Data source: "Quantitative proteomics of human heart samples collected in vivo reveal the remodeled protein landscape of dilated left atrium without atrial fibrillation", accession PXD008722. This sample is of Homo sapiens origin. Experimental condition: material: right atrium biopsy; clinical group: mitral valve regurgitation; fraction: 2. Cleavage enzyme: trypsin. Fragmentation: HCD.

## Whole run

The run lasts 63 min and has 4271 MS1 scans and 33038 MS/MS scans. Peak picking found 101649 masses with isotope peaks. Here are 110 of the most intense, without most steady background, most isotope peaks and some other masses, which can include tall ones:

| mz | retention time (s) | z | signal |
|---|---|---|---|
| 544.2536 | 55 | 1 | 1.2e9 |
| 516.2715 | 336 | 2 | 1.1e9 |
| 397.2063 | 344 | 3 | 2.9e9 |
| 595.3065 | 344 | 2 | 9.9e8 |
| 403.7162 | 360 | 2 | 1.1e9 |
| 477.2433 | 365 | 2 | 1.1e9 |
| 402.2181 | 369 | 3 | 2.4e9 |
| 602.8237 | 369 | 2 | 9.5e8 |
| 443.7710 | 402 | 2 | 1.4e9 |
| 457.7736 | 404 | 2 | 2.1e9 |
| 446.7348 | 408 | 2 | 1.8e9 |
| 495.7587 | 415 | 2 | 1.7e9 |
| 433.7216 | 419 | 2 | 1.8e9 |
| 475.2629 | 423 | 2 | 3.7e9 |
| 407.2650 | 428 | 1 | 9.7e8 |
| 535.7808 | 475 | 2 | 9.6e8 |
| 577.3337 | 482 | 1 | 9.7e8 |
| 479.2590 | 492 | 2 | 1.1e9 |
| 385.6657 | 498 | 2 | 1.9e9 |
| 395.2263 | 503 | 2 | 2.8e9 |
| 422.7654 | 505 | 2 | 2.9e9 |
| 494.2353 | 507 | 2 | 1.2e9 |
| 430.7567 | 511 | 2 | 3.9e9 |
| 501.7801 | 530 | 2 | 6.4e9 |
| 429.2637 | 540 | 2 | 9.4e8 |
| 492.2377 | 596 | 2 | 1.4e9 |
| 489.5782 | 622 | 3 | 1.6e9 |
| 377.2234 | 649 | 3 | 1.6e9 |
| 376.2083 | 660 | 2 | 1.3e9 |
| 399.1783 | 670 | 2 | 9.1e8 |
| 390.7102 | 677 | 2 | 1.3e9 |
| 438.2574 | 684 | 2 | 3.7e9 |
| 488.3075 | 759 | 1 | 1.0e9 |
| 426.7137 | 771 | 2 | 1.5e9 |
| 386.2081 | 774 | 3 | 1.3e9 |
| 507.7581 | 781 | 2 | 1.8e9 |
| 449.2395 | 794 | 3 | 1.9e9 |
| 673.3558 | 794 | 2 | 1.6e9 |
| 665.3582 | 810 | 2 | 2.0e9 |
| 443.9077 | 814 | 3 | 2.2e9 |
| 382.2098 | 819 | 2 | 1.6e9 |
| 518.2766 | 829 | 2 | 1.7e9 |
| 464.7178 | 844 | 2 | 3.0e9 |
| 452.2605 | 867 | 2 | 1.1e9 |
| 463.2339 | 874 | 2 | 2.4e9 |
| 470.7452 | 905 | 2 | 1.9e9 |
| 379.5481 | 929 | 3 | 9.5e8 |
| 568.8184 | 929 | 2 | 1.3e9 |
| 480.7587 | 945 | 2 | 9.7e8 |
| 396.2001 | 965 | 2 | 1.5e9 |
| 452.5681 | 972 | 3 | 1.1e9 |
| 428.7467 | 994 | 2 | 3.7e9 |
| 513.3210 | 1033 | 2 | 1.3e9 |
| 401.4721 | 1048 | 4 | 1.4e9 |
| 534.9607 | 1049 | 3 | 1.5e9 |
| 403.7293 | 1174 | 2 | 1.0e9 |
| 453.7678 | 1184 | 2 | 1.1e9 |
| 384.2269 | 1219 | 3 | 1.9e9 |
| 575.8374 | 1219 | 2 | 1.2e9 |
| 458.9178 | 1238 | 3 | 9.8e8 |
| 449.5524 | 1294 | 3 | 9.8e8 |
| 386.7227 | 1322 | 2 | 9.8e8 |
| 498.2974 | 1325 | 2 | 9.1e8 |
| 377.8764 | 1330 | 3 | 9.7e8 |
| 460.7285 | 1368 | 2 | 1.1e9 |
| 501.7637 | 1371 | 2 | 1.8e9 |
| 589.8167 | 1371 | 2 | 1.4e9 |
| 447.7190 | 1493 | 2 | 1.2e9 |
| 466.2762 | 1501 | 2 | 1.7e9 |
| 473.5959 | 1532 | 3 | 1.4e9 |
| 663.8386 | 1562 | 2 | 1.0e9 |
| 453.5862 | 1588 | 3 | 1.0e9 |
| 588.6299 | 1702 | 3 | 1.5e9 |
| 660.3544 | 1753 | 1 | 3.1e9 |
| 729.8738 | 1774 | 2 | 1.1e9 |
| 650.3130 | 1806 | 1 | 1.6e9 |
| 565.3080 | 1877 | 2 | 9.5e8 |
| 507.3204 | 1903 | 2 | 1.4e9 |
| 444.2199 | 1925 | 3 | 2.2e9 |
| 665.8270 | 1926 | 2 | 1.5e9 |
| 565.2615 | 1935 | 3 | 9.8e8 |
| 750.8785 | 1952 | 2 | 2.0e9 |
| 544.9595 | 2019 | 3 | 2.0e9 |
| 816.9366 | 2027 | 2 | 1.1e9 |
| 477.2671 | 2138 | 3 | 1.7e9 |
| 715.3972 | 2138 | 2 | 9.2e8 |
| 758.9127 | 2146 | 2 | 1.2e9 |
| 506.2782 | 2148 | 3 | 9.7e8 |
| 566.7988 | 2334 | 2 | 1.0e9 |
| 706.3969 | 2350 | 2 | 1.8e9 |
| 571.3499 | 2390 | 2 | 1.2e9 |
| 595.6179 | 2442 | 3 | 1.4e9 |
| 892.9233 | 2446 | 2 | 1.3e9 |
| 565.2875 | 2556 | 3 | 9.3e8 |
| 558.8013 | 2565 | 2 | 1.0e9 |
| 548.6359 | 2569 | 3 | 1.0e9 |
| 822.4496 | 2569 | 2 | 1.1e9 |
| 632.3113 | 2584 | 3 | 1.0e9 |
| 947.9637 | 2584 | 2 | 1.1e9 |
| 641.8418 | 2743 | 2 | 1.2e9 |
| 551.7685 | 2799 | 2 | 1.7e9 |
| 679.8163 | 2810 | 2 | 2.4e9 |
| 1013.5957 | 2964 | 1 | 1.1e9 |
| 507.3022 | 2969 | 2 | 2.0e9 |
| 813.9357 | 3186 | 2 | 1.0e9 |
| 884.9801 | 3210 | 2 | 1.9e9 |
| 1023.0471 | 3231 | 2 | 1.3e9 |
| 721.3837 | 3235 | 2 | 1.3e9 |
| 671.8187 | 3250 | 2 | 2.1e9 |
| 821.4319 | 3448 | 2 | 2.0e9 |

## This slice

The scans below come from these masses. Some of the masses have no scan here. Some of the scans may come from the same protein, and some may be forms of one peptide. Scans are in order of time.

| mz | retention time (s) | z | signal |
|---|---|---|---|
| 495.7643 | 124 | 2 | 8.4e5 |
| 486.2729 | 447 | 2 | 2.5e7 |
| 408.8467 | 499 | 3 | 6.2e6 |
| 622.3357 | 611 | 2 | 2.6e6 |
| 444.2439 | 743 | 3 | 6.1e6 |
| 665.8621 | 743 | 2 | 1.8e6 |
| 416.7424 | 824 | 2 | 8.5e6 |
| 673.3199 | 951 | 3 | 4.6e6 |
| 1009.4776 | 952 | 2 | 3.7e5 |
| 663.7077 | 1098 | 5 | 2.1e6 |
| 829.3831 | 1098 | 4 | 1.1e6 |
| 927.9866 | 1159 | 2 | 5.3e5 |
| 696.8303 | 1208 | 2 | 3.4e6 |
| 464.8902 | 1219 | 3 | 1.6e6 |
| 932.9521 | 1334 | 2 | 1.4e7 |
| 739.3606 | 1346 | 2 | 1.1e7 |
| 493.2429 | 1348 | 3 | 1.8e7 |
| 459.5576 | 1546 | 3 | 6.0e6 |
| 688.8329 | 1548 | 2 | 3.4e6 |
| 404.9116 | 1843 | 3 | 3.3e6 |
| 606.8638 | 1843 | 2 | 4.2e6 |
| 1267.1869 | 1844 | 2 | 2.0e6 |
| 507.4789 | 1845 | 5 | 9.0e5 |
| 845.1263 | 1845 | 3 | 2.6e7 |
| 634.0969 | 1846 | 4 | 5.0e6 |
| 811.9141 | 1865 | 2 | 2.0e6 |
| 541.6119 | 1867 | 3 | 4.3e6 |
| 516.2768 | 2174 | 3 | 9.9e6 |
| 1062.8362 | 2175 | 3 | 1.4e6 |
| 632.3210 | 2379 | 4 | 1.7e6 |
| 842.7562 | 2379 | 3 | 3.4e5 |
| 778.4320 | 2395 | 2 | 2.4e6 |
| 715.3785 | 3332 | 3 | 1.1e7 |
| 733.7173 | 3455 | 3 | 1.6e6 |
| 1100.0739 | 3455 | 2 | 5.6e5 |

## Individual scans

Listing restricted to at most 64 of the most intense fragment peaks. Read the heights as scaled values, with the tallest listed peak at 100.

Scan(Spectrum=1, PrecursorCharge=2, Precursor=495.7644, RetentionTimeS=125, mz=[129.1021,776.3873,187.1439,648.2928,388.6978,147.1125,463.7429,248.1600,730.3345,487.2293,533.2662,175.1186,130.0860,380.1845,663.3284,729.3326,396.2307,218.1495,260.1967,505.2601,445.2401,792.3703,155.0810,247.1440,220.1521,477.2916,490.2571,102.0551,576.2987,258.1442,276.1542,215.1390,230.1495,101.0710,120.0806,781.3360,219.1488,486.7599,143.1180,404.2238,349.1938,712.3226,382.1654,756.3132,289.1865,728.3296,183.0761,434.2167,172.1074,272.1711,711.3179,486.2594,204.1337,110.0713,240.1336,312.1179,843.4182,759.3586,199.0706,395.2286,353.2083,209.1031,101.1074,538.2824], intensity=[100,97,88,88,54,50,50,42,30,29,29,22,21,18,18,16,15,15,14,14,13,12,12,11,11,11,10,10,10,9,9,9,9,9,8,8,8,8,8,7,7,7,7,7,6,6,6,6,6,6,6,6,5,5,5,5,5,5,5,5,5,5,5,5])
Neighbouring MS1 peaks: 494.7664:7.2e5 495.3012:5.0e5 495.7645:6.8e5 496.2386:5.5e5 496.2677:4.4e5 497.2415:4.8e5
Explained peaks:
  101.0710 Q immonium
  101.1074 K immonium
  102.0551 E immonium
  175.1186 y1
  187.1439 a2
  215.1390 b2
  380.1845 y6-NH3^2
  388.6978 y6^2
  404.2238 y3
  445.2401 y7^2
  486.7599 precursor-H2O^2
  533.2662 y4
  648.2928 y5
  759.3586 y6-NH3
  776.3873 y6
Likeliest peptide: TLKDEQTR - 99%
From: Serine/threonine-protein kinase TAO3 (TAOK3, Q9H2K8)
Another precursor seems to contribute: QAESASEAAK (2+), giving y1 147.1125, y2 218.1495, y3 289.1865, y5 505.2601, y6 576.2987, y7 663.3284, y8 792.3703

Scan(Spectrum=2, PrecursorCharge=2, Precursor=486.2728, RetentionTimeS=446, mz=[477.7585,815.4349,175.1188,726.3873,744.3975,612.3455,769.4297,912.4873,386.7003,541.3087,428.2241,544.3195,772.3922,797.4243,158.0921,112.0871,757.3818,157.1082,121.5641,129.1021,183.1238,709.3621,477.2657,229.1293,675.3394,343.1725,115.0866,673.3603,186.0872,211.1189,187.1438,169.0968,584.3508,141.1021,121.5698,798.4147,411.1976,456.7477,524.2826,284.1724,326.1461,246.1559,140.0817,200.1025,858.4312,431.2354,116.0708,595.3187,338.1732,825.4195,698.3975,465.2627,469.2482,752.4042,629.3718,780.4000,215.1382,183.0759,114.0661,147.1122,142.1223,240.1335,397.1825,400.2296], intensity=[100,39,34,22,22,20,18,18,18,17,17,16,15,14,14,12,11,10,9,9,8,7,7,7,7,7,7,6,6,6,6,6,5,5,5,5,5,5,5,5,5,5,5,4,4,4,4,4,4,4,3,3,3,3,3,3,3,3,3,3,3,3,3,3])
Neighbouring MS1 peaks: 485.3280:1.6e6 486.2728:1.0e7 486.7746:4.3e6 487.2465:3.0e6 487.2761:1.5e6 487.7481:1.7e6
Explained peaks:
  112.0871 R-NH3 immonium
  157.1082 y1-H2O
  158.0921 y1-NH3
  175.1188 y1
  186.0872 internal-AN
  211.1189 b2-NH3
  229.1293 y2-NH3
  246.1559 y2
  343.1725 y3-NH3
  400.2296 a4
  411.1976 b4-NH3
  428.2241 b4
  431.2354 y4
  477.2657 precursor-H2O^2
  477.7585 precursor-NH3^2
  524.2826 b5-NH3
  541.3087 b5
  544.3195 y5
  584.3508 a6
  595.3187 b6-NH3
  612.3455 b6
  673.3603 y6
  698.3975 a7
  709.3621 b7-NH3
  726.3873 b7
  744.3975 y7
  769.4297 a8
  780.4000 b8-NH3
  797.4243 b8
  798.4147 y8-NH3
  815.4349 y8
Likeliest peptide: RAAELANAR - 99%
From: Nebulin-related-anchoring protein (NRAP, Q86VF7)

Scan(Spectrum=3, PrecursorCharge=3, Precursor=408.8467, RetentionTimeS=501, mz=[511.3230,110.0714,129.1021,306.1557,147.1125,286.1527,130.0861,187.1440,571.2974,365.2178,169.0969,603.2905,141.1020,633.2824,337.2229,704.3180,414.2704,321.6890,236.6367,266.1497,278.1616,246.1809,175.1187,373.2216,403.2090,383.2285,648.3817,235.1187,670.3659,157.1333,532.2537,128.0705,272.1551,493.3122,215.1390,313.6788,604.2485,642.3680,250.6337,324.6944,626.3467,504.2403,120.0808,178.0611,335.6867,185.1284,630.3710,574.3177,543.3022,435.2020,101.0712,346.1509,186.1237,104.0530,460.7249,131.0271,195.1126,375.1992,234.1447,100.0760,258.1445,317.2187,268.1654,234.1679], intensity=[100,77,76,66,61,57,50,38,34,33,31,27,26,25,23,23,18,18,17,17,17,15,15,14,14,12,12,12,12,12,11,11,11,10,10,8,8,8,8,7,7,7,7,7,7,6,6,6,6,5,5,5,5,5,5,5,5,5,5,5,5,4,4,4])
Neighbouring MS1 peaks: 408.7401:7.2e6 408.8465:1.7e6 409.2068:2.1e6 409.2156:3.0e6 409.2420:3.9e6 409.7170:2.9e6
Explained peaks: none
Likeliest peptide: unknown

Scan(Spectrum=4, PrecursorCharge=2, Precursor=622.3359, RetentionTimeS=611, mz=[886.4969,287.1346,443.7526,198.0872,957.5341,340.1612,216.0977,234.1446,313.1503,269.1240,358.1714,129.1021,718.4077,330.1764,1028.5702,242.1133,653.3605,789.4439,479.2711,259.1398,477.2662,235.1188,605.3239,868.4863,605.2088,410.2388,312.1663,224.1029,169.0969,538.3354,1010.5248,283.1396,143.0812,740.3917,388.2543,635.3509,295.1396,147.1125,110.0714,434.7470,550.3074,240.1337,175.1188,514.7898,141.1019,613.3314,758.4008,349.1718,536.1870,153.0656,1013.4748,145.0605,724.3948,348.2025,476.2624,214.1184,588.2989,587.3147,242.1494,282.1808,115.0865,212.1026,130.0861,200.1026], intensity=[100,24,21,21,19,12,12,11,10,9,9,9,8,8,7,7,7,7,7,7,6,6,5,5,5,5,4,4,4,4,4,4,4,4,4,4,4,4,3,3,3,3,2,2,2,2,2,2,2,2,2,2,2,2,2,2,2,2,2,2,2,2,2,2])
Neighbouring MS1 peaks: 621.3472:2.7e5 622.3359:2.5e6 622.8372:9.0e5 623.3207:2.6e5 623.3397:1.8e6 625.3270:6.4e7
Explained peaks:
  115.0865 internal-AA-CO
  129.1021 y1-H2O
  130.0861 y1-NH3
  141.1019 internal-AP-CO
  143.0812 internal-AA
  145.0605 b2
  147.1125 y1
  169.0969 internal-AP
  198.0872 b3-H2O
  214.1184 internal-AAA
  216.0977 b3
  234.1446 y2
  240.1337 internal-AAP
  242.1494 internal-LQ
  259.1398 a4
  269.1240 b4-H2O
  282.1808 internal-PAL
  287.1346 b4
  330.1764 a5
  340.1612 b5-H2O
  349.1718 y3
  358.1714 b5
  410.2388 internal-PALQ
  434.7470 y8-H2O^2
  443.7526 y8^2
  477.2662 y4
  479.2711 y9^2
  514.7898 y10^2
  538.3354 internal-PALQK
  550.3074 y11^2
  587.3147 y5-H2O
  588.2989 y5-NH3
  605.3239 y5
  613.3314 precursor-H2O^2
  653.3605 internal-PALQKD
  718.4077 y6
  789.4439 y7
  868.4863 y8-H2O
  886.4969 y8
  957.5341 y9
  1010.5248 b11
  1028.5702 y10
Likeliest peptide: GSAAAPALQKDSK - 99%
From: Tryptophan--tRNA ligase, mitochondrial (WARS2, Q9UGM6)

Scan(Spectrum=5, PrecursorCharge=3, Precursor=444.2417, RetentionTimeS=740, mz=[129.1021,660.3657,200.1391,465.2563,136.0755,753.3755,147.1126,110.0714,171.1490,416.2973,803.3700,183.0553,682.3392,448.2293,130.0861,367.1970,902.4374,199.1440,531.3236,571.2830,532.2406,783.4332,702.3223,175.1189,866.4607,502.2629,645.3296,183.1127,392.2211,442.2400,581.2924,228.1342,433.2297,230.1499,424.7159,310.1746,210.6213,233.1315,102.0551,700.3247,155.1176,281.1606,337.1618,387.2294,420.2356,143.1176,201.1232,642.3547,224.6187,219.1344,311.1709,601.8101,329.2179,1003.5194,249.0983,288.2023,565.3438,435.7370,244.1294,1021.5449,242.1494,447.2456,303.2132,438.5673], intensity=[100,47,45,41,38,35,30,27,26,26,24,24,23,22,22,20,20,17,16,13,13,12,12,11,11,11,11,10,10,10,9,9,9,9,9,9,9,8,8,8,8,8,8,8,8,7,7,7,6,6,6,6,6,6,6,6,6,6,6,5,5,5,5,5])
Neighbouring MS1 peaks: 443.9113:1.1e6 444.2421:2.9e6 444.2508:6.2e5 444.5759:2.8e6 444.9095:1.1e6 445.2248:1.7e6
Explained peaks:
  110.0714 H immonium
  129.1021 y1-H2O
  130.0861 y1-NH3
  136.0755 Y immonium
  147.1126 y1
  183.1127 b2-NH3
  200.1391 b2
  224.6187 b4-NH3^2
  233.1315 b4^2
  281.1606 b5-NH3^2
  310.1746 y2
  311.1709 b3-NH3
  337.1618 internal-AQH
  367.1970 y3
  424.7159 b8-NH3^2
  433.2297 b8^2
  438.5673 precursor-NH3^3
  447.2456 b4-H2O
  448.2293 b4-NH3
  465.2563 b4
  502.2629 y9^2
  581.2924 y5
  601.8101 y11^2
  682.3392 y6
  753.3755 y7
  866.4607 y8
  1003.5194 y9
  1021.5449 b10
Likeliest peptide: KAQHLATDVGYK - 99%
From: Nebulin-related-anchoring protein (NRAP, Q86VF7)

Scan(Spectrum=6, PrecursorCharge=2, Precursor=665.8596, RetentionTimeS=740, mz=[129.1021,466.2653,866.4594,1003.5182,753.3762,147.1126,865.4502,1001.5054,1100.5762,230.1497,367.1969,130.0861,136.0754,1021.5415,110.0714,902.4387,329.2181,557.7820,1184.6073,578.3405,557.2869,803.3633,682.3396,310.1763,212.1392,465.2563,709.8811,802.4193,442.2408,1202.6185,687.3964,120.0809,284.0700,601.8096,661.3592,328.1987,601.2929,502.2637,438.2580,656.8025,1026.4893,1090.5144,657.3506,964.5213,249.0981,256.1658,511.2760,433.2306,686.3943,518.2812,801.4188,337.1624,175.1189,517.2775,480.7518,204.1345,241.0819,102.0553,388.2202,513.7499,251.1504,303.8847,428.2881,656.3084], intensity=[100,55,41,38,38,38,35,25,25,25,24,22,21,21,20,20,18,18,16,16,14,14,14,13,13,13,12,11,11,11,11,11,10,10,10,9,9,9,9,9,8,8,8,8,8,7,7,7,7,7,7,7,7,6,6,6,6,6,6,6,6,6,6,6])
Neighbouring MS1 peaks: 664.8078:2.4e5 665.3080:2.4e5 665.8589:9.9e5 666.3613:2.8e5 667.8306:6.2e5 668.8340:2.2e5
The same neutral mass as scan 5, in a different charge state and at about the same time. Shared peaks include scan 5's y2, y3, y6, y7, y8, y9, y9^2 and y11^2.
Explained peaks:
  110.0714 H immonium
  129.1021 y1-H2O
  130.0861 y1-NH3
  136.0754 Y immonium
  147.1126 y1
  251.1504 internal-HL
  310.1763 y2
  328.1987 b3
  337.1624 internal-AQH
  367.1969 y3
  433.2306 b8^2
  465.2563 b4
  466.2653 y4
  502.2637 y9^2
  511.2760 b10^2
  557.2869 y10-H2O^2
  557.7820 y10-NH3^2
  578.3405 b5
  601.8096 y11^2
  657.3506 precursor-NH3^2
  682.3396 y6
  753.3762 y7
  865.4502 b8
  866.4594 y8
  964.5213 b9
  1003.5182 y9
  1021.5415 b10
  1184.6073 b11
  1202.6185 y11
Likeliest peptide: KAQHLATDVGYK - 99%
From: Nebulin-related-anchoring protein (NRAP, Q86VF7)
Another precursor seems to contribute: TKVVVTMEHSAK (2+), giving b2 230.1497, b3 329.2181, b4 428.2881, y4 442.2408, y8 902.4387, y9 1001.5054, y10 1100.5762

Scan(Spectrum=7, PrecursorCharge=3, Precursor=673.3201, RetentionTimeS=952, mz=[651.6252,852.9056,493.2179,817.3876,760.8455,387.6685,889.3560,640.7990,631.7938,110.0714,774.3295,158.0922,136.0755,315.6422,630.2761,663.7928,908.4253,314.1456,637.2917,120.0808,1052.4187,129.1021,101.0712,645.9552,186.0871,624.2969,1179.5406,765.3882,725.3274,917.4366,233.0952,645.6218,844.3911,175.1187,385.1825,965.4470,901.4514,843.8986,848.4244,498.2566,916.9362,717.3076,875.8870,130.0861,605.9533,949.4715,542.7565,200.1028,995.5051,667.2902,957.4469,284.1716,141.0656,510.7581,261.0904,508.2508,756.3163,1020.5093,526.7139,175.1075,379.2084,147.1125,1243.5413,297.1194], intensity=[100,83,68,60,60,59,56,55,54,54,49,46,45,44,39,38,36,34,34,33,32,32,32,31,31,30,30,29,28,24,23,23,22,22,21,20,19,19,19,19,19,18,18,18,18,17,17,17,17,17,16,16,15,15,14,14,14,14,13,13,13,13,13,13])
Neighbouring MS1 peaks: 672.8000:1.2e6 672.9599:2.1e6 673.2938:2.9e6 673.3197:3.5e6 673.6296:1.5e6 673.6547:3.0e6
Explained peaks:
  101.0712 Q immonium
  110.0714 H immonium
  129.1021 y1-H2O
  130.0861 y1-NH3
  136.0755 Y immonium
  147.1125 y1
  158.0922 a2
  186.0871 b2
  284.1716 y2
  297.1194 b3-NH3
  314.1456 b3
  385.1825 b4
  498.2566 y7^2
  624.2969 y9^2
  725.3274 y11^2
  760.8455 y12^2
  817.3876 y13^2
  843.8986 y14-H2O^2
  844.3911 y14-NH3^2
  852.9056 y14^2
  908.4253 b9
  916.9362 y15^2
  917.4366 y15^2+i
  995.5051 y7
Likeliest peptide: NAQALASDHDYRTQYHK - 99%
From: Nebulin-related-anchoring protein (NRAP, Q86VF7)

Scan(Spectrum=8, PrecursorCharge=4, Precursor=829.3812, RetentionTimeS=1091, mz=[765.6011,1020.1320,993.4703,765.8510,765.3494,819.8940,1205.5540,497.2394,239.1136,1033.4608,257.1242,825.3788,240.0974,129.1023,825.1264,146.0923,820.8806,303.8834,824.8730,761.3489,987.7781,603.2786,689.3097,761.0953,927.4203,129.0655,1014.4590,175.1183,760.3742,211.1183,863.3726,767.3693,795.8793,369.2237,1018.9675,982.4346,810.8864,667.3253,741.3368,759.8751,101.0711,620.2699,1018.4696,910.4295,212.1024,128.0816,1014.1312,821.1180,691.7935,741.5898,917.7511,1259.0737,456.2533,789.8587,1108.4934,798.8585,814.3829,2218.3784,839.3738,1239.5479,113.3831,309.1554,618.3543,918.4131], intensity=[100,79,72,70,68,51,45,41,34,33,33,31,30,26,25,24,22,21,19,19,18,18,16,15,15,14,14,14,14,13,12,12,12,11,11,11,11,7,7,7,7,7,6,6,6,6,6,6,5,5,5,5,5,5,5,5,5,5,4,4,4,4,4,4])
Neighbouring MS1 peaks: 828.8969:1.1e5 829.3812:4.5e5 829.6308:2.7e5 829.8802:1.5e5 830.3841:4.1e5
Explained peaks:
  101.0711 a1
  129.0655 internal-GA
  175.1183 y1
  212.1024 internal-PN
  239.1136 b2-H2O
  240.0974 b2-NH3
  257.1242 b2
  309.1554 internal-PPN
  369.2237 y3
  456.2533 y4
  497.2394 y9^2
  603.2786 y11^2
  667.3253 y12^2
  765.3494 y28^4
  765.6011 y28^4+i
  765.8510 y28^4+2i
  767.3693 y7
  795.8793 y15^2
  798.8585 b14^2
  824.8730 precursor-H2O^4
  825.1264 precursor-NH3^4
  825.3788 precursor-NH3^4+i
  839.3738 y23^3
  910.4295 y17^2
  982.4346 b18-H2O^2
  987.7781 y27^3
  993.4703 y9
  1014.4590 b9
  1018.4696 y19^2
  1018.9675 y19^2+i
  1020.1320 y28^3
  1108.4934 y10
  1205.5540 y11
Likeliest peptide: QQPPNSFSQQHSETQGAEKPDPESSHSPPR - 99%
From: Ubiquinone biosynthesis protein COQ9, mitochondrial (COQ9, O75208)

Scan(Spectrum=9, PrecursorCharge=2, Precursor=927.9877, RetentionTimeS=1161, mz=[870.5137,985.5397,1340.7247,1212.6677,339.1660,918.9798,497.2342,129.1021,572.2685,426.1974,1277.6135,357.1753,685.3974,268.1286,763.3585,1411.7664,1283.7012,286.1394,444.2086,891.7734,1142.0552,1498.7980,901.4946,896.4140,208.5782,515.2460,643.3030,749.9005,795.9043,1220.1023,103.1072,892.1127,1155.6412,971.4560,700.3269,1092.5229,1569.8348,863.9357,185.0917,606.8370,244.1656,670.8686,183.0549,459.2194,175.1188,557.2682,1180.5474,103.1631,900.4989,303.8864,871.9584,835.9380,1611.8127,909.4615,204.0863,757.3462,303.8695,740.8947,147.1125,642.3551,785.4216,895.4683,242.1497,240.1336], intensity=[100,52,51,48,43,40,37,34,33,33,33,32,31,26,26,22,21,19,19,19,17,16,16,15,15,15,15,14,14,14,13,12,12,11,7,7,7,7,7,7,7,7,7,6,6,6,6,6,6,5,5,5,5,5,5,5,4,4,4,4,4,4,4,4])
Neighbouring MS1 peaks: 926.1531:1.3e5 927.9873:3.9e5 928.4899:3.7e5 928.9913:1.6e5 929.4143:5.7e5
Explained peaks:
  129.1021 y1-H2O
  147.1125 y1
  185.0917 b2
  244.1656 y2
  268.1286 b3-H2O
  286.1394 b3
  339.1660 b4-H2O
  357.1753 b4
  426.1974 b5-H2O
  444.2086 b5
  497.2342 b6-H2O
  515.2460 b6
  572.2685 b7
  606.8370 y12^2
  642.3551 y13^2
  643.3030 b8
  670.8686 y14^2
  685.3974 y6
  700.3269 b9
  740.8947 y16-H2O^2
  749.9005 y16^2
  757.3462 b10
  785.4216 y17^2
  835.9380 y18^2
  870.5137 y8
  918.9798 precursor-H2O^2
  985.5397 y9
  1155.6412 y11
  1212.6677 y12
  1283.7012 y13
  1340.7247 y14
  1411.7664 y15
  1498.7980 y16
  1569.8348 y17
  1611.8127 b18
Likeliest peptide: [+42.0106]-AATASAGAGGIDGKPRTSPK - 99%
From: Mitochondrial 2-oxoglutarate/malate carrier protein (SLC25A11, Q02978)

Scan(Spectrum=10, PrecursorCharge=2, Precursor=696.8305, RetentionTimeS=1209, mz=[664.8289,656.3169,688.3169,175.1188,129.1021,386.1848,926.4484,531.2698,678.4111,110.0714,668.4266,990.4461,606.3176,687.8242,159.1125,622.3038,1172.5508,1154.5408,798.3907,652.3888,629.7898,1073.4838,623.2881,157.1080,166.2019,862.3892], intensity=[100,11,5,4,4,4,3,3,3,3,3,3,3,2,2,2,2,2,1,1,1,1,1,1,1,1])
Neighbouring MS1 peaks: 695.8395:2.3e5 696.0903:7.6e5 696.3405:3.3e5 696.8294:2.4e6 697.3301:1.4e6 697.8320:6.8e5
Explained peaks:
  157.1080 y1-H2O
  175.1188 y1
  386.1848 y3-NH3
  531.2698 y5
  664.8289 precursor-CH4SO^2
  687.8242 precursor-H2O^2
  688.3169 precursor-NH3^2
  798.3907 b7-CH4SO
  862.3892 b7
  926.4484 b9-CH4SO
  990.4461 b9
  1073.4838 y10-CH4SO
  1154.5408 b11-CH4SO
  1172.5508 y11-CH4SO
Likeliest peptide: RVGLM[+15.9949]C[+57.0215]EGAPMR - 90%
From: Aminomethyltransferase, mitochondrial (AMT, P48728)

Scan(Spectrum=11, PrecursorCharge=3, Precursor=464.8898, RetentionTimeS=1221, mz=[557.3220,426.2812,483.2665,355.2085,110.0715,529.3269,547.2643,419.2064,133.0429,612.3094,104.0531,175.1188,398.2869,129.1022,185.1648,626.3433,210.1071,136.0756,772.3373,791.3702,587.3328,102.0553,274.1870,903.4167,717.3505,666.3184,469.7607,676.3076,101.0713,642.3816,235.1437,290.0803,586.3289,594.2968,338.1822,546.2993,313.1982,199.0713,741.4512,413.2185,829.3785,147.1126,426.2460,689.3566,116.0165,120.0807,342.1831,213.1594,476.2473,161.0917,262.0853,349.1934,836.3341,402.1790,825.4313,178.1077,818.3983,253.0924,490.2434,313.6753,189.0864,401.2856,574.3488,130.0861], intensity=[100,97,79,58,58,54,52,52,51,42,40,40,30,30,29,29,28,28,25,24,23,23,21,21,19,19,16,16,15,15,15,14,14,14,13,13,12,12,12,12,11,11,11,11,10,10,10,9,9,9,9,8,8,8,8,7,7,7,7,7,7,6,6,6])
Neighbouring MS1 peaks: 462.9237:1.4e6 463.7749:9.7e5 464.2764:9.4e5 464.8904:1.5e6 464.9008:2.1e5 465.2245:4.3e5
Explained peaks:
  102.0553 E immonium
  104.0531 M immonium
  120.0807 b2-NH3^2
  133.0429 C(cam) immonium
  175.1188 y1
  178.1077 y3-CH4SO^2
  210.1071 y3^2
  313.1982 b3
  355.2085 y3-CH4SO
  398.2869 a4
  402.1790 y3-NH3
  419.2064 y3
  426.2460 y4-CH4SO
  426.2812 b4
  483.2665 y5-CH4SO
  490.2434 y4
  529.3269 a5
  547.2643 y5
  557.3220 b5
  612.3094 y6-CH4SO
  676.3076 y6
  689.3566 a6
  717.3505 b6
  772.3373 y7-CH4SO
  836.3341 y7
  903.4167 b8
Likeliest peptide: RVGLMC[+57.0215]EGAPM[+15.9949]R - 99%
From: Aminomethyltransferase, mitochondrial (AMT, P48728)

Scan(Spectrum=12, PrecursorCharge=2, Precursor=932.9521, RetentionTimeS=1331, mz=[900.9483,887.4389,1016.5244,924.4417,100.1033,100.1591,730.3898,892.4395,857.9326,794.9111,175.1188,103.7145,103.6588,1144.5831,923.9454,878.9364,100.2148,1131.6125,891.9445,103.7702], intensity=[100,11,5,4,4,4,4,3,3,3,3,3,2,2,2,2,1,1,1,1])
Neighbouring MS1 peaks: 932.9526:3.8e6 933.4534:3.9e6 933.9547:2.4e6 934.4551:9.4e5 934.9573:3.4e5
Explained peaks:
  175.1188 y1
  730.3898 y12^2
  794.9111 y13^2
  900.9483 precursor-CH4SO^2
  923.9454 precursor-H2O^2
  924.4417 precursor-NH3^2
  1016.5244 y8-NH3
  1144.5831 y9-NH3
Likeliest peptide: M[+15.9949]EEANIQPNRVTYQR - 60%
From: Leucine-rich PPR motif-containing protein, mitochondrial (LRPPRC, P42704), if the peptide is right

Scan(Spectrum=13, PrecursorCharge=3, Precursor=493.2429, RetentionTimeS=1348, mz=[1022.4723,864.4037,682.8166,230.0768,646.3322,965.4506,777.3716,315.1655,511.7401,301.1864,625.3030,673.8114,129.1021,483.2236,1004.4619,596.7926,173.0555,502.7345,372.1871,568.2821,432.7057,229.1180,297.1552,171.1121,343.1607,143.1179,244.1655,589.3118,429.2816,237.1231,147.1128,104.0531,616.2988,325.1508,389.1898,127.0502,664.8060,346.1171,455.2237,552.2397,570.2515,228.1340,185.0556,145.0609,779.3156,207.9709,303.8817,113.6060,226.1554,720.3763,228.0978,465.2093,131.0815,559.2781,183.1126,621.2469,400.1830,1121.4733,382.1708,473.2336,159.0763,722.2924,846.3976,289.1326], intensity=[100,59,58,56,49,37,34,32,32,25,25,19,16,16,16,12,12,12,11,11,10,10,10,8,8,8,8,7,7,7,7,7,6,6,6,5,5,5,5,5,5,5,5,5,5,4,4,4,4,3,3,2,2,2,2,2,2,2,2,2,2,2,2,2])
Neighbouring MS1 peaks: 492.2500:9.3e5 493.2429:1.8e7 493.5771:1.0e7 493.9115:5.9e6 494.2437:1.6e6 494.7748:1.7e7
Explained peaks:
  104.0531 M immonium
  129.1021 y1-H2O
  131.0815 internal-GT-CO
  143.1179 internal-GL-CO
  145.0609 internal-N[+0.9840]G-CO
  147.1128 y1
  159.0763 internal-GT
  171.1121 internal-GL
  173.0555 internal-N[+0.9840]G
  226.1554 y2-H2O
  228.1340 internal-GGL
  229.1180 b2
  230.0768 internal-N[+0.9840]GG
  244.1655 y2
  289.1326 internal-C[+57.0215]K
  301.1864 y3
  315.1655 a4
  325.1508 b4-H2O
  343.1607 b4
  389.1898 y7^2
  429.2816 y4
  432.7057 y8^2
  502.7345 y10-H2O^2
  511.7401 y10^2
  559.2781 y11-H2O^2
  568.2821 y11^2
  589.3118 y5
  596.7926 y12^2
  616.2988 y13-H2O^2
  625.3030 y13^2
  646.3322 y6
  673.8114 y14-H2O^2
  682.8166 y14^2
  777.3716 y7
  846.3976 y8-H2O
  864.4037 y8
  965.4506 y9
  1004.4619 y10-H2O
  1022.4723 y10
Likeliest peptide: LN[+0.9840]GGLGTSMGC[+57.0215]KGPK - 99%
From: UTP--glucose-1-phosphate uridylyltransferase (UGP2, Q16851)

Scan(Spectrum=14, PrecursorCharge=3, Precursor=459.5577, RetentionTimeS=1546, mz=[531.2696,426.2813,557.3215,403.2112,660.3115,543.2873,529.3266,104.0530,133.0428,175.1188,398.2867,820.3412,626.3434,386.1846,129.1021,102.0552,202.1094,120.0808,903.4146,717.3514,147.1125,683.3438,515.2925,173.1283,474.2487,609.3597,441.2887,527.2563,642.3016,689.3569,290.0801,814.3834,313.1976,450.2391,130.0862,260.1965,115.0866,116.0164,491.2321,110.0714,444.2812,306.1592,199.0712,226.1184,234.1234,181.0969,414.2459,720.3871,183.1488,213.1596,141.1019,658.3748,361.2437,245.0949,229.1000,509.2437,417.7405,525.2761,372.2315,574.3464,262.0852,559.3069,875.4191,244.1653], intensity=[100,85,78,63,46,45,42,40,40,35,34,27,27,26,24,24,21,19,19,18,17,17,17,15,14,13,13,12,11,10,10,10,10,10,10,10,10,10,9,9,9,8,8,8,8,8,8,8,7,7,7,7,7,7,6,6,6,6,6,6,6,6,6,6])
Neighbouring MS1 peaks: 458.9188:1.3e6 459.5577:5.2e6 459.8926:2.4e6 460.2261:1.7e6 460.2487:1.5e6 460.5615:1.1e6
Compared with scan 11, the neutral mass is about 16.00 Da lighter. The peaks in common include scan 11's b3, b4, b5, b6, b8 and y1. Shifted by that mass, divided by the ion's charge: scan 11's y3 to 403.2112, y3^2 to 202.1094, y4 to 474.2487, y5 to 531.2696, y6 to 660.3115.
Explained peaks:
  102.0552 E immonium
  104.0530 M immonium
  120.0808 b2-NH3^2
  133.0428 C(cam) immonium
  175.1188 y1
  202.1094 y3^2
  226.1184 internal-GAP
  229.1000 internal-PM
  262.0852 internal-C[+57.0215]E-CO
  290.0801 internal-C[+57.0215]E
  306.1592 y2
  313.1976 b3
  386.1846 y3-NH3
  398.2867 a4
  403.2112 y3
  426.2813 b4
  474.2487 y4
  527.2563 b10-H2O^2
  529.3266 a5
  531.2696 y5
  557.3215 b5
  642.3016 y6-H2O
  660.3115 y6
  689.3569 a6
  717.3514 b6
  820.3412 y7
  875.4191 a8
  903.4146 b8
Likeliest peptide: RVGLMC[+57.0215]EGAPMR - 99%
From: Aminomethyltransferase, mitochondrial (AMT, P48728)

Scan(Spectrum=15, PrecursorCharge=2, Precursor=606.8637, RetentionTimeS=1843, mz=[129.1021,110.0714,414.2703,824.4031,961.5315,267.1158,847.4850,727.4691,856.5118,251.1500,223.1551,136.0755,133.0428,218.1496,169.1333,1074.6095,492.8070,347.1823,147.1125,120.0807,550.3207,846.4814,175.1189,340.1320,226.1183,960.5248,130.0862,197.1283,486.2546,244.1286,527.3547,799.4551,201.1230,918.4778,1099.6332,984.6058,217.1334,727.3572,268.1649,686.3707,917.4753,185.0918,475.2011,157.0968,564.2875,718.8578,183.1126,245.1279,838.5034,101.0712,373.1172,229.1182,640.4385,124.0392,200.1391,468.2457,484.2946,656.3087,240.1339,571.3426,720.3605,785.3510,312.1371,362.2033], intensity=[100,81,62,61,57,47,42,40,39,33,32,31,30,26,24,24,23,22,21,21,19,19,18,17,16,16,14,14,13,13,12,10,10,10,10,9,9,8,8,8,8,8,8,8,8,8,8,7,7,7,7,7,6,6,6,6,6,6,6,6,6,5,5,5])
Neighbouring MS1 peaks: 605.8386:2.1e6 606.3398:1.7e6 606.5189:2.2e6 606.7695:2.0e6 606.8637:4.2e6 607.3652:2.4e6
Explained peaks:
  129.1021 y1-H2O
  130.0862 y1-NH3
  147.1125 y1
  200.1391 y2-H2O
  201.1230 a2
  218.1496 y2
  229.1182 b2
  268.1649 internal-PVA
  414.2703 y4
  468.2457 b4-H2O
  484.2946 y9-NH3^2
  486.2546 b4
  492.8070 y9^2
  527.3547 y5
  550.3207 y10^2
  640.4385 y6
  686.3707 b6
  727.4691 y7
  799.4551 b7
  838.5034 y8-H2O
  856.5118 y8
  984.6058 y9
  1099.6332 y10
Likeliest peptide: IN[+0.9840]KESLLPVAK - 99%
From: UTP--glucose-1-phosphate uridylyltransferase (UGP2, Q16851)

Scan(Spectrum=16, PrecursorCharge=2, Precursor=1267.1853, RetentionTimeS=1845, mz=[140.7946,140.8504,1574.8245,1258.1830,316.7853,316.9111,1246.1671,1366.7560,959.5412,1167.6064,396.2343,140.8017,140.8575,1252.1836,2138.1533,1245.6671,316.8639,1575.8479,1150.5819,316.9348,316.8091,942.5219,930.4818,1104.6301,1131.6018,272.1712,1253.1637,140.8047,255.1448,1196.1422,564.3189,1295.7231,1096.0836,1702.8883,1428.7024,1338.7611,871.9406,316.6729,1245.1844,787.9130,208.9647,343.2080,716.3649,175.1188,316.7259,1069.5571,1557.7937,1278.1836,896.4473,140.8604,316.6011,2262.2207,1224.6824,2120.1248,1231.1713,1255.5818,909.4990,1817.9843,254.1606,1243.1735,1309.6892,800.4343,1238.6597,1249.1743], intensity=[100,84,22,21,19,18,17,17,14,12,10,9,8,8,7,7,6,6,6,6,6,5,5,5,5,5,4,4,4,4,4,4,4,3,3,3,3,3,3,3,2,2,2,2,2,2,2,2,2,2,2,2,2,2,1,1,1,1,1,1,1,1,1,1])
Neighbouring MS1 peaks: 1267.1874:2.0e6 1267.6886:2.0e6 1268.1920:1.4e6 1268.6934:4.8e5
Explained peaks:
  175.1188 y1
  254.1606 y2-H2O
  255.1448 y2-NH3
  272.1712 y2
  343.2080 y3
  396.2343 b4
  564.3189 b6
  716.3649 y8
  787.9130 y18^2
  909.4990 b20^2
  942.5219 b10-NH3
  959.5412 b10
  1069.5571 y24^2
  1096.0836 b25^2
  1131.6018 b26^2
  1150.5819 y13-NH3
  1167.6064 y13
  1196.1422 y26^2
  1224.6824 b13
  1238.6597 y14
  1258.1830 precursor-H2O^2
  1295.7231 b14
  1309.6892 y15
  1338.7611 a15
  1366.7560 b15
  1557.7937 y18-NH3
  1574.8245 y18
  1702.8883 y19
  1817.9843 b20
  2120.1248 b24
  2138.1533 y24
  2262.2207 b26
Likeliest peptide: AAPRPAPVAQPPAAAPPSAVGSSAAAPR - 90%
From: Coiled-coil-helix-coiled-coil-helix domain-containing protein 2 (CHCHD2, Q9Y6H1) (or a close relative)

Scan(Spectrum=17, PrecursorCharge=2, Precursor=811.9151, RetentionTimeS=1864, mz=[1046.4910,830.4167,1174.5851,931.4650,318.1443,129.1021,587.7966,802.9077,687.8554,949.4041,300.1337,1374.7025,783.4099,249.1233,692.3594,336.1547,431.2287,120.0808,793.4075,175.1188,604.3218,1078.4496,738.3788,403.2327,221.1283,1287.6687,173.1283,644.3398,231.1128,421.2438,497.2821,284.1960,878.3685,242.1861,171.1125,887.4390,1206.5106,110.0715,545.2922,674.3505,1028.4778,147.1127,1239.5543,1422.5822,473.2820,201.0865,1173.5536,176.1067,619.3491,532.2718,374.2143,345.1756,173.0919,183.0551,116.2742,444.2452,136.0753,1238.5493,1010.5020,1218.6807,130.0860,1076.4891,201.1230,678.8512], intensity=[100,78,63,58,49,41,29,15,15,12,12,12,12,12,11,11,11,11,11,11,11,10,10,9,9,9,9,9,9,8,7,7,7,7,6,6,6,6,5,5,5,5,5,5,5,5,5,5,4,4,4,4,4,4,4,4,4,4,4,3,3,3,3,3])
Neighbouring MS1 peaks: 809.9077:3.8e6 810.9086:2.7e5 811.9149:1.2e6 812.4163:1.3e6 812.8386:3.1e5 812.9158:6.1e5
Explained peaks:
  120.0808 F immonium
  173.1283 internal-SI-CO
  175.1188 y1
  201.1230 internal-SI
  221.1283 a2
  231.1128 b2-H2O
  242.1861 internal-IK
  249.1233 b2
  318.1443 b3-H2O
  336.1547 b3
  345.1756 internal-KDT
  374.2143 y3
  431.2287 b4-H2O
  444.2452 internal-SIKD
  473.2820 y4
  587.7966 y10^2
  604.3218 y5
  644.3398 y11^2
  674.3505 b6-H2O
  678.8512 y12-H2O^2
  687.8554 y12^2
  692.3594 b6
  738.3788 y13^2
  793.4075 b7
  802.9077 precursor-H2O^2
  830.4167 y7
  931.4650 y8
  1028.4778 y9-H2O
  1046.4910 y9
  1174.5851 y10
  1287.6687 y11
  1374.7025 y12
Likeliest peptide: FTSIKDTPEMVQAR - 99%
From: Nebulin-related-anchoring protein (NRAP, Q86VF7)

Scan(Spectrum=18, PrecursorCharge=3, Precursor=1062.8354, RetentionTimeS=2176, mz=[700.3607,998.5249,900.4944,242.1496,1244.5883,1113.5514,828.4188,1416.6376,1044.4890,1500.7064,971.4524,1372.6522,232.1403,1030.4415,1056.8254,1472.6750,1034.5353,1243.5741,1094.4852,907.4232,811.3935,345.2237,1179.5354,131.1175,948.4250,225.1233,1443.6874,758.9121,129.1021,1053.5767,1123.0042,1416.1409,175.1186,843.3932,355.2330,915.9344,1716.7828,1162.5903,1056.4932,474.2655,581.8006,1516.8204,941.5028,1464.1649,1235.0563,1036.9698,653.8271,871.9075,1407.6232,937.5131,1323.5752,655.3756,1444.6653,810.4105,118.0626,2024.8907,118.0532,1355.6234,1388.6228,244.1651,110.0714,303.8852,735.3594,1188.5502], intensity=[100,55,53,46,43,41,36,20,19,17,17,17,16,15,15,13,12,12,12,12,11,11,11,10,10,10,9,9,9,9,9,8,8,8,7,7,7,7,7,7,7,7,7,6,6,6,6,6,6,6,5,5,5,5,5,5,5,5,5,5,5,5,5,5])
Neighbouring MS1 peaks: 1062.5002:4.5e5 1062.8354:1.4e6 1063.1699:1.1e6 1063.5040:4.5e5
Explained peaks: none
Likeliest peptide: no confident match

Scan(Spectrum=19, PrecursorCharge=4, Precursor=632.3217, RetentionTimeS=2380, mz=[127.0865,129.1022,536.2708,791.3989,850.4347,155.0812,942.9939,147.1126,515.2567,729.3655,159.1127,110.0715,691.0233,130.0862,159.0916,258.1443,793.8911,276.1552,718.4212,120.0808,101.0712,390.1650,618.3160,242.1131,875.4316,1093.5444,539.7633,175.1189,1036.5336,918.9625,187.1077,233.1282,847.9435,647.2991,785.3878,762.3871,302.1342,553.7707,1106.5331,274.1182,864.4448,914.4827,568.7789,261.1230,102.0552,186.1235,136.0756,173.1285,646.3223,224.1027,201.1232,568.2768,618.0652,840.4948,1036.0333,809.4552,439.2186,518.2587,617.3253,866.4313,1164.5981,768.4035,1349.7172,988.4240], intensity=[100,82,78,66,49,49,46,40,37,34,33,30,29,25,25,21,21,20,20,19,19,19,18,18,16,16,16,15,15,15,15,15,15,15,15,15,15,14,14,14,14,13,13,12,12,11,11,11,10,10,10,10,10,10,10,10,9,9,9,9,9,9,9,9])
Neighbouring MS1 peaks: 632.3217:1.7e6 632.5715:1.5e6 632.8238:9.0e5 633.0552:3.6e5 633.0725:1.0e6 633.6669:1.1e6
Explained peaks:
  101.0712 Q immonium
  102.0552 E immonium
  127.0865 a2
  129.1022 y1-H2O
  130.0862 y1-NH3
  136.0756 Y immonium
  147.1126 y1
  155.0812 b2
  159.0916 W immonium
  159.1127 internal-SV-CO
  173.1285 internal-SI-CO
  186.1235 internal-GK
  187.1077 internal-SV
  201.1232 internal-SI
  224.1027 b3-H2O
  233.1282 internal-PY-CO
  242.1131 b3
  258.1443 y2-H2O
  261.1230 internal-PY
  276.1552 y2
  302.1342 internal-SVD
  390.1650 internal-PYE
  439.2186 y3
  518.2587 y4-H2O
  536.2708 y4
  618.0652 y21^4
  618.3160 y21^4+i
  646.3223 y5-H2O
  647.2991 y5-NH3
  691.0233 y17^3
  729.3655 y18^3
  762.3871 y19^3
  791.3989 y20^3
  793.8911 y13^2
  850.4347 y14^2
  864.4448 y7
  866.4313 b16-H2O^2
  875.4316 b16^2
  914.4827 y15^2
  942.9939 y16^2
  1036.0333 y17^2
  1036.5336 y17^2+i
  1093.5444 y18^2
Likeliest peptide: GPSVDWGKIQRPPEDSIQPYEK - 99%
From: UTP--glucose-1-phosphate uridylyltransferase (UGP2, Q16851)

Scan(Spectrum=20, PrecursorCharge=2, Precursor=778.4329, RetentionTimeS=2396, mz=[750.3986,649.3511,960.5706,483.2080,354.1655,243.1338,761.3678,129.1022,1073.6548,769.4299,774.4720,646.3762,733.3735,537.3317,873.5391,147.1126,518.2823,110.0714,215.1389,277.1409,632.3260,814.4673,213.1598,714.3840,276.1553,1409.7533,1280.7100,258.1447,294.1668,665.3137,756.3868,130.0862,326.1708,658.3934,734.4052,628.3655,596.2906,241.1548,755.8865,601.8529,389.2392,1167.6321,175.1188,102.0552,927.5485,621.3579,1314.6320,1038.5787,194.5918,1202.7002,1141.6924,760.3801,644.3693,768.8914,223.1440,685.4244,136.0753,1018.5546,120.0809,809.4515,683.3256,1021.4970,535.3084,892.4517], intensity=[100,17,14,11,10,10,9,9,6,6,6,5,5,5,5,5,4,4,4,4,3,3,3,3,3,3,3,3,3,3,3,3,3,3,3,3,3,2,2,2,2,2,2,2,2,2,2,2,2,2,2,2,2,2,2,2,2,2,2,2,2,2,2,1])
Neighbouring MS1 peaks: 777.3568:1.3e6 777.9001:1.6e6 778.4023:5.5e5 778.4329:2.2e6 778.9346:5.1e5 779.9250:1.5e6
Explained peaks:
  102.0552 E immonium
  129.1022 y1-H2O
  130.0862 y1-NH3
  147.1126 y1
  258.1447 y2-H2O
  276.1553 y2
  326.1708 a3
  354.1655 b3
  389.2392 y3
  483.2080 b4
  518.2823 y4
  537.3317 y9^2
  596.2906 b5
  601.8529 y10^2
  628.3655 y5-H2O
  646.3762 y5
  658.3934 y11^2
  665.3137 b6-H2O
  683.3256 b6
  769.4299 precursor-H2O^2
  774.4720 y6
  873.5391 y7
  960.5706 y8
  1038.5787 b9
  1073.6548 y9
  1167.6321 b10
  1202.7002 y10
  1280.7100 b11
  1409.7533 b12
Likeliest peptide: [-17.0265]-QELELSVKKELEK - 99%
From: UTP--glucose-1-phosphate uridylyltransferase (UGP2, Q16851)

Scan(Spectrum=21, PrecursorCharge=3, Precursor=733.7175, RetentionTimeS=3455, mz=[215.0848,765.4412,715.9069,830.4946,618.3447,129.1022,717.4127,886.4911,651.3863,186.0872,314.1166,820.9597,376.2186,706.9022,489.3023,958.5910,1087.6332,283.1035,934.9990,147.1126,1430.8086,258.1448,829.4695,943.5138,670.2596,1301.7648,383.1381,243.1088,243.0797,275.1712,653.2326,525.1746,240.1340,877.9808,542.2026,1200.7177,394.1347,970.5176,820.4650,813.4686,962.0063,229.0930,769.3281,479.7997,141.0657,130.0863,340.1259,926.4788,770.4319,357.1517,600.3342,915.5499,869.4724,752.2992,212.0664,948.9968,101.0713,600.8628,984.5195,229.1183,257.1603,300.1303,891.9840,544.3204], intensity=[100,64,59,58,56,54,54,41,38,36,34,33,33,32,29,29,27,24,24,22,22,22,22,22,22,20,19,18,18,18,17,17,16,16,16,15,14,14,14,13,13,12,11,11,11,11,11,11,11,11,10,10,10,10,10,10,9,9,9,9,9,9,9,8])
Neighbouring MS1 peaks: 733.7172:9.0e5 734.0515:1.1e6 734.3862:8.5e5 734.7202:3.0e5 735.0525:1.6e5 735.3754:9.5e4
Explained peaks:
  101.0713 Q immonium
  129.1022 y1-H2O
  130.0863 y1-NH3
  147.1126 y1
  186.0872 internal-AN
  215.0848 a2
  229.0930 internal-NN
  229.1183 internal-VE
  243.0797 b2
  243.1088 internal-NQ
  257.1603 y2-H2O
  258.1448 y2-NH3
  275.1712 y2
  300.1303 internal-ANN
  314.1166 b3
  357.1517 internal-NNQ
  376.2186 y3
  479.7997 y8^2
  489.3023 y4
  525.1746 b5-NH3
  542.2026 b5
  544.3204 y9^2
  600.3342 y5-H2O
  600.8628 y10^2
  618.3447 y5
  651.3863 y11^2
  653.2326 b6-NH3
  670.2596 b6
  706.9022 y12-H2O^2
  715.9069 y12^2
  717.4127 y6
  752.2992 b7-NH3
  765.4412 y13^2
  769.3281 b7
  813.4686 y7-NH3
  820.4650 y14-H2O^2
  820.9597 y14-NH3^2
  829.4695 y14^2
  830.4946 y7
  877.9808 y15-NH3^2
  886.4911 y15^2
  934.9990 y16-NH3^2
  943.5138 y16^2
  958.5910 y8
  970.5176 y17-NH3^2
  1087.6332 y9
  1200.7177 y10
  1301.7648 y11
  1430.8086 y12
Likeliest peptide: C[+39.9949]VANNQVETLEKLVELTQK - 75%
From: Leucine-rich PPR motif-containing protein, mitochondrial (LRPPRC, P42704), if the peptide is right

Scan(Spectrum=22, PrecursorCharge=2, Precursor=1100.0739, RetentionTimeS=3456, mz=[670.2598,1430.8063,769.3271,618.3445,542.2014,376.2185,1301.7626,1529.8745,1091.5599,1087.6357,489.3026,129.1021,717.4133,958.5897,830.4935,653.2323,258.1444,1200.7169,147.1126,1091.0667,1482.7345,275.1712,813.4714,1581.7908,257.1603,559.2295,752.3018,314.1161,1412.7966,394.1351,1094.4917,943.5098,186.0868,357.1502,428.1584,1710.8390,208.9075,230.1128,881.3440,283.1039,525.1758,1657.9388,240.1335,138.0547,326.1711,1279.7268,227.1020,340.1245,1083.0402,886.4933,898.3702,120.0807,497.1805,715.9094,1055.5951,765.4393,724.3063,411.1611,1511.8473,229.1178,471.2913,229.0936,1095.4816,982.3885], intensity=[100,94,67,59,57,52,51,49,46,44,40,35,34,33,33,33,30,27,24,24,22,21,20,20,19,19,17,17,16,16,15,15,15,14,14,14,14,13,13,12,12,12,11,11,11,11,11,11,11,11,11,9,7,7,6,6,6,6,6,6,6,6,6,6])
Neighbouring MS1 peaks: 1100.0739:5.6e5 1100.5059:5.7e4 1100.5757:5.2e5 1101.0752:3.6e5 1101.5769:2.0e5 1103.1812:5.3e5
Explained peaks:
  129.1021 y1-H2O
  147.1126 y1
  186.0868 internal-AN
  229.0936 internal-NN
  229.1178 internal-VE
  230.1128 internal-TQ
  257.1603 y2-H2O
  258.1444 y2-NH3
  275.1712 y2
  314.1161 b3
  357.1502 internal-NNQ
  376.2185 y3
  428.1584 b4
  471.2913 y4-H2O
  489.3026 y4
  525.1758 b5-NH3
  542.2014 b5
  618.3445 y5
  653.2323 b6-NH3
  670.2598 b6
  715.9094 y12^2
  717.4133 y6
  752.3018 b7-NH3
  765.4393 y13^2
  769.3271 b7
  813.4714 y7-NH3
  830.4935 y7
  881.3440 b8-NH3
  886.4933 y15^2
  898.3702 b8
  943.5098 y16^2
  958.5897 y8
  982.3885 b9-NH3
  1087.6357 y9
  1091.0667 precursor-H2O^2
  1091.5599 precursor-NH3^2
  1094.4917 b10-H2O
  1095.4816 b10-NH3
  1200.7169 y10
  1301.7626 y11
  1412.7966 y12-H2O
  1430.8063 y12
  1482.7345 b13
  1529.8745 y13
  1581.7908 b14
  1657.9388 y14
  1710.8390 b15
Likeliest peptide: C[+39.9949]VANNQVETLEKLVELTQK - 70%
From: Leucine-rich PPR motif-containing protein, mitochondrial (LRPPRC, P42704), if the peptide is right

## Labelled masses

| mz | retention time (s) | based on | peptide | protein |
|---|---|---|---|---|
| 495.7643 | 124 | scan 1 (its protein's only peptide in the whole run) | TLKDEQTR | TAOK3 (rests on one peptide) |
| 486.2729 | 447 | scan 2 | RAAELANAR | NRAP |
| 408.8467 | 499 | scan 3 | unassigned | - |
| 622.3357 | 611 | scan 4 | GSAAAPALQKDSK | WARS2 |
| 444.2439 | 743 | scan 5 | KAQHLATDVGYK | NRAP |
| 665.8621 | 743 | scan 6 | KAQHLATDVGYK | NRAP |
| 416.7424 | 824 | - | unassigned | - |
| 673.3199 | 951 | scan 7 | NAQALASDHDYRTQYHK | NRAP |
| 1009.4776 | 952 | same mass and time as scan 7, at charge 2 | NAQALASDHDYRTQYHK | NRAP |
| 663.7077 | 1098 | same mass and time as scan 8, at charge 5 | QQPPNSFSQQHSETQGAEKPDPESSHSPPR | COQ9 |
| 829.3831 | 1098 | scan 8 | QQPPNSFSQQHSETQGAEKPDPESSHSPPR | COQ9 |
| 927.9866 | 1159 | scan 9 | [+42.0106]-AATASAGAGGIDGKPRTSPK | SLC25A11 |
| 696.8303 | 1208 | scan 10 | RVGLM[+15.9949]C[+57.0215]EGAPMR | AMT |
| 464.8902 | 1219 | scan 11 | RVGLMC[+57.0215]EGAPM[+15.9949]R | AMT |
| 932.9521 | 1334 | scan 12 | M[+15.9949]EEANIQPNRVTYQR (uncertain) | LRPPRC, if the peptide is right |
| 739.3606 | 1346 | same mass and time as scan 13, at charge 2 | LN[+0.9840]GGLGTSMGC[+57.0215]KGPK | UGP2 |
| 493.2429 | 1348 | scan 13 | LN[+0.9840]GGLGTSMGC[+57.0215]KGPK | UGP2 |
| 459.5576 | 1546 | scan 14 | RVGLMC[+57.0215]EGAPMR | AMT |
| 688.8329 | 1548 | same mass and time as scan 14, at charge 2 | RVGLMC[+57.0215]EGAPMR | AMT |
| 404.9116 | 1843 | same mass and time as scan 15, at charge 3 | IN[+0.9840]KESLLPVAK | UGP2 |
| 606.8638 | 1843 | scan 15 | IN[+0.9840]KESLLPVAK | UGP2 |
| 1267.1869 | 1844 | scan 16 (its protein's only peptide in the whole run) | AAPRPAPVAQPPAAAPPSAVGSSAAAPR | CHCHD2 (or a close relative) (rests on one peptide) |
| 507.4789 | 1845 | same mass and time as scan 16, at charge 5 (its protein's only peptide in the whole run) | AAPRPAPVAQPPAAAPPSAVGSSAAAPR | CHCHD2 (or a close relative) (rests on one peptide) |
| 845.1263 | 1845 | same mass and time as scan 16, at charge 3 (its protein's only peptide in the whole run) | AAPRPAPVAQPPAAAPPSAVGSSAAAPR | CHCHD2 (or a close relative) (rests on one peptide) |
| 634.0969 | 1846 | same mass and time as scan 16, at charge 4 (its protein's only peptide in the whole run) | AAPRPAPVAQPPAAAPPSAVGSSAAAPR | CHCHD2 (or a close relative) (rests on one peptide) |
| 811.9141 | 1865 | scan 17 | FTSIKDTPEMVQAR | NRAP |
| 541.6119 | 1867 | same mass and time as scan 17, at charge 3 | FTSIKDTPEMVQAR | NRAP |
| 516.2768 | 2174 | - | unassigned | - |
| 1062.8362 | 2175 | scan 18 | unassigned | - |
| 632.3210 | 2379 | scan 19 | GPSVDWGKIQRPPEDSIQPYEK | UGP2 |
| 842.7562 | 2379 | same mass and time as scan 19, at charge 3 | GPSVDWGKIQRPPEDSIQPYEK | UGP2 |
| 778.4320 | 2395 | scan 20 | [-17.0265]-QELELSVKKELEK | UGP2 |
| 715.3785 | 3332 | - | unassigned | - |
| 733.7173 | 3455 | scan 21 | C[+39.9949]VANNQVETLEKLVELTQK (uncertain) | LRPPRC, if the peptide is right |
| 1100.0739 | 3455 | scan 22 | C[+39.9949]VANNQVETLEKLVELTQK (uncertain) | LRPPRC, if the peptide is right |

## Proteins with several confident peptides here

- Scans 2, 5, 6, 7 and 17: 4 peptides of Nebulin-related-anchoring protein (NRAP, Q86VF7). These scans cover residues 885-896, 970-983, 1371-1387 and 1680-1688 of its 1730 residues.
- Scans 13, 15, 19 and 20: 4 peptides of UTP--glucose-1-phosphate uridylyltransferase (UGP2, Q16851). These scans cover residues 26-38, 70-91, 113-127 and 196-206 of its 508 residues.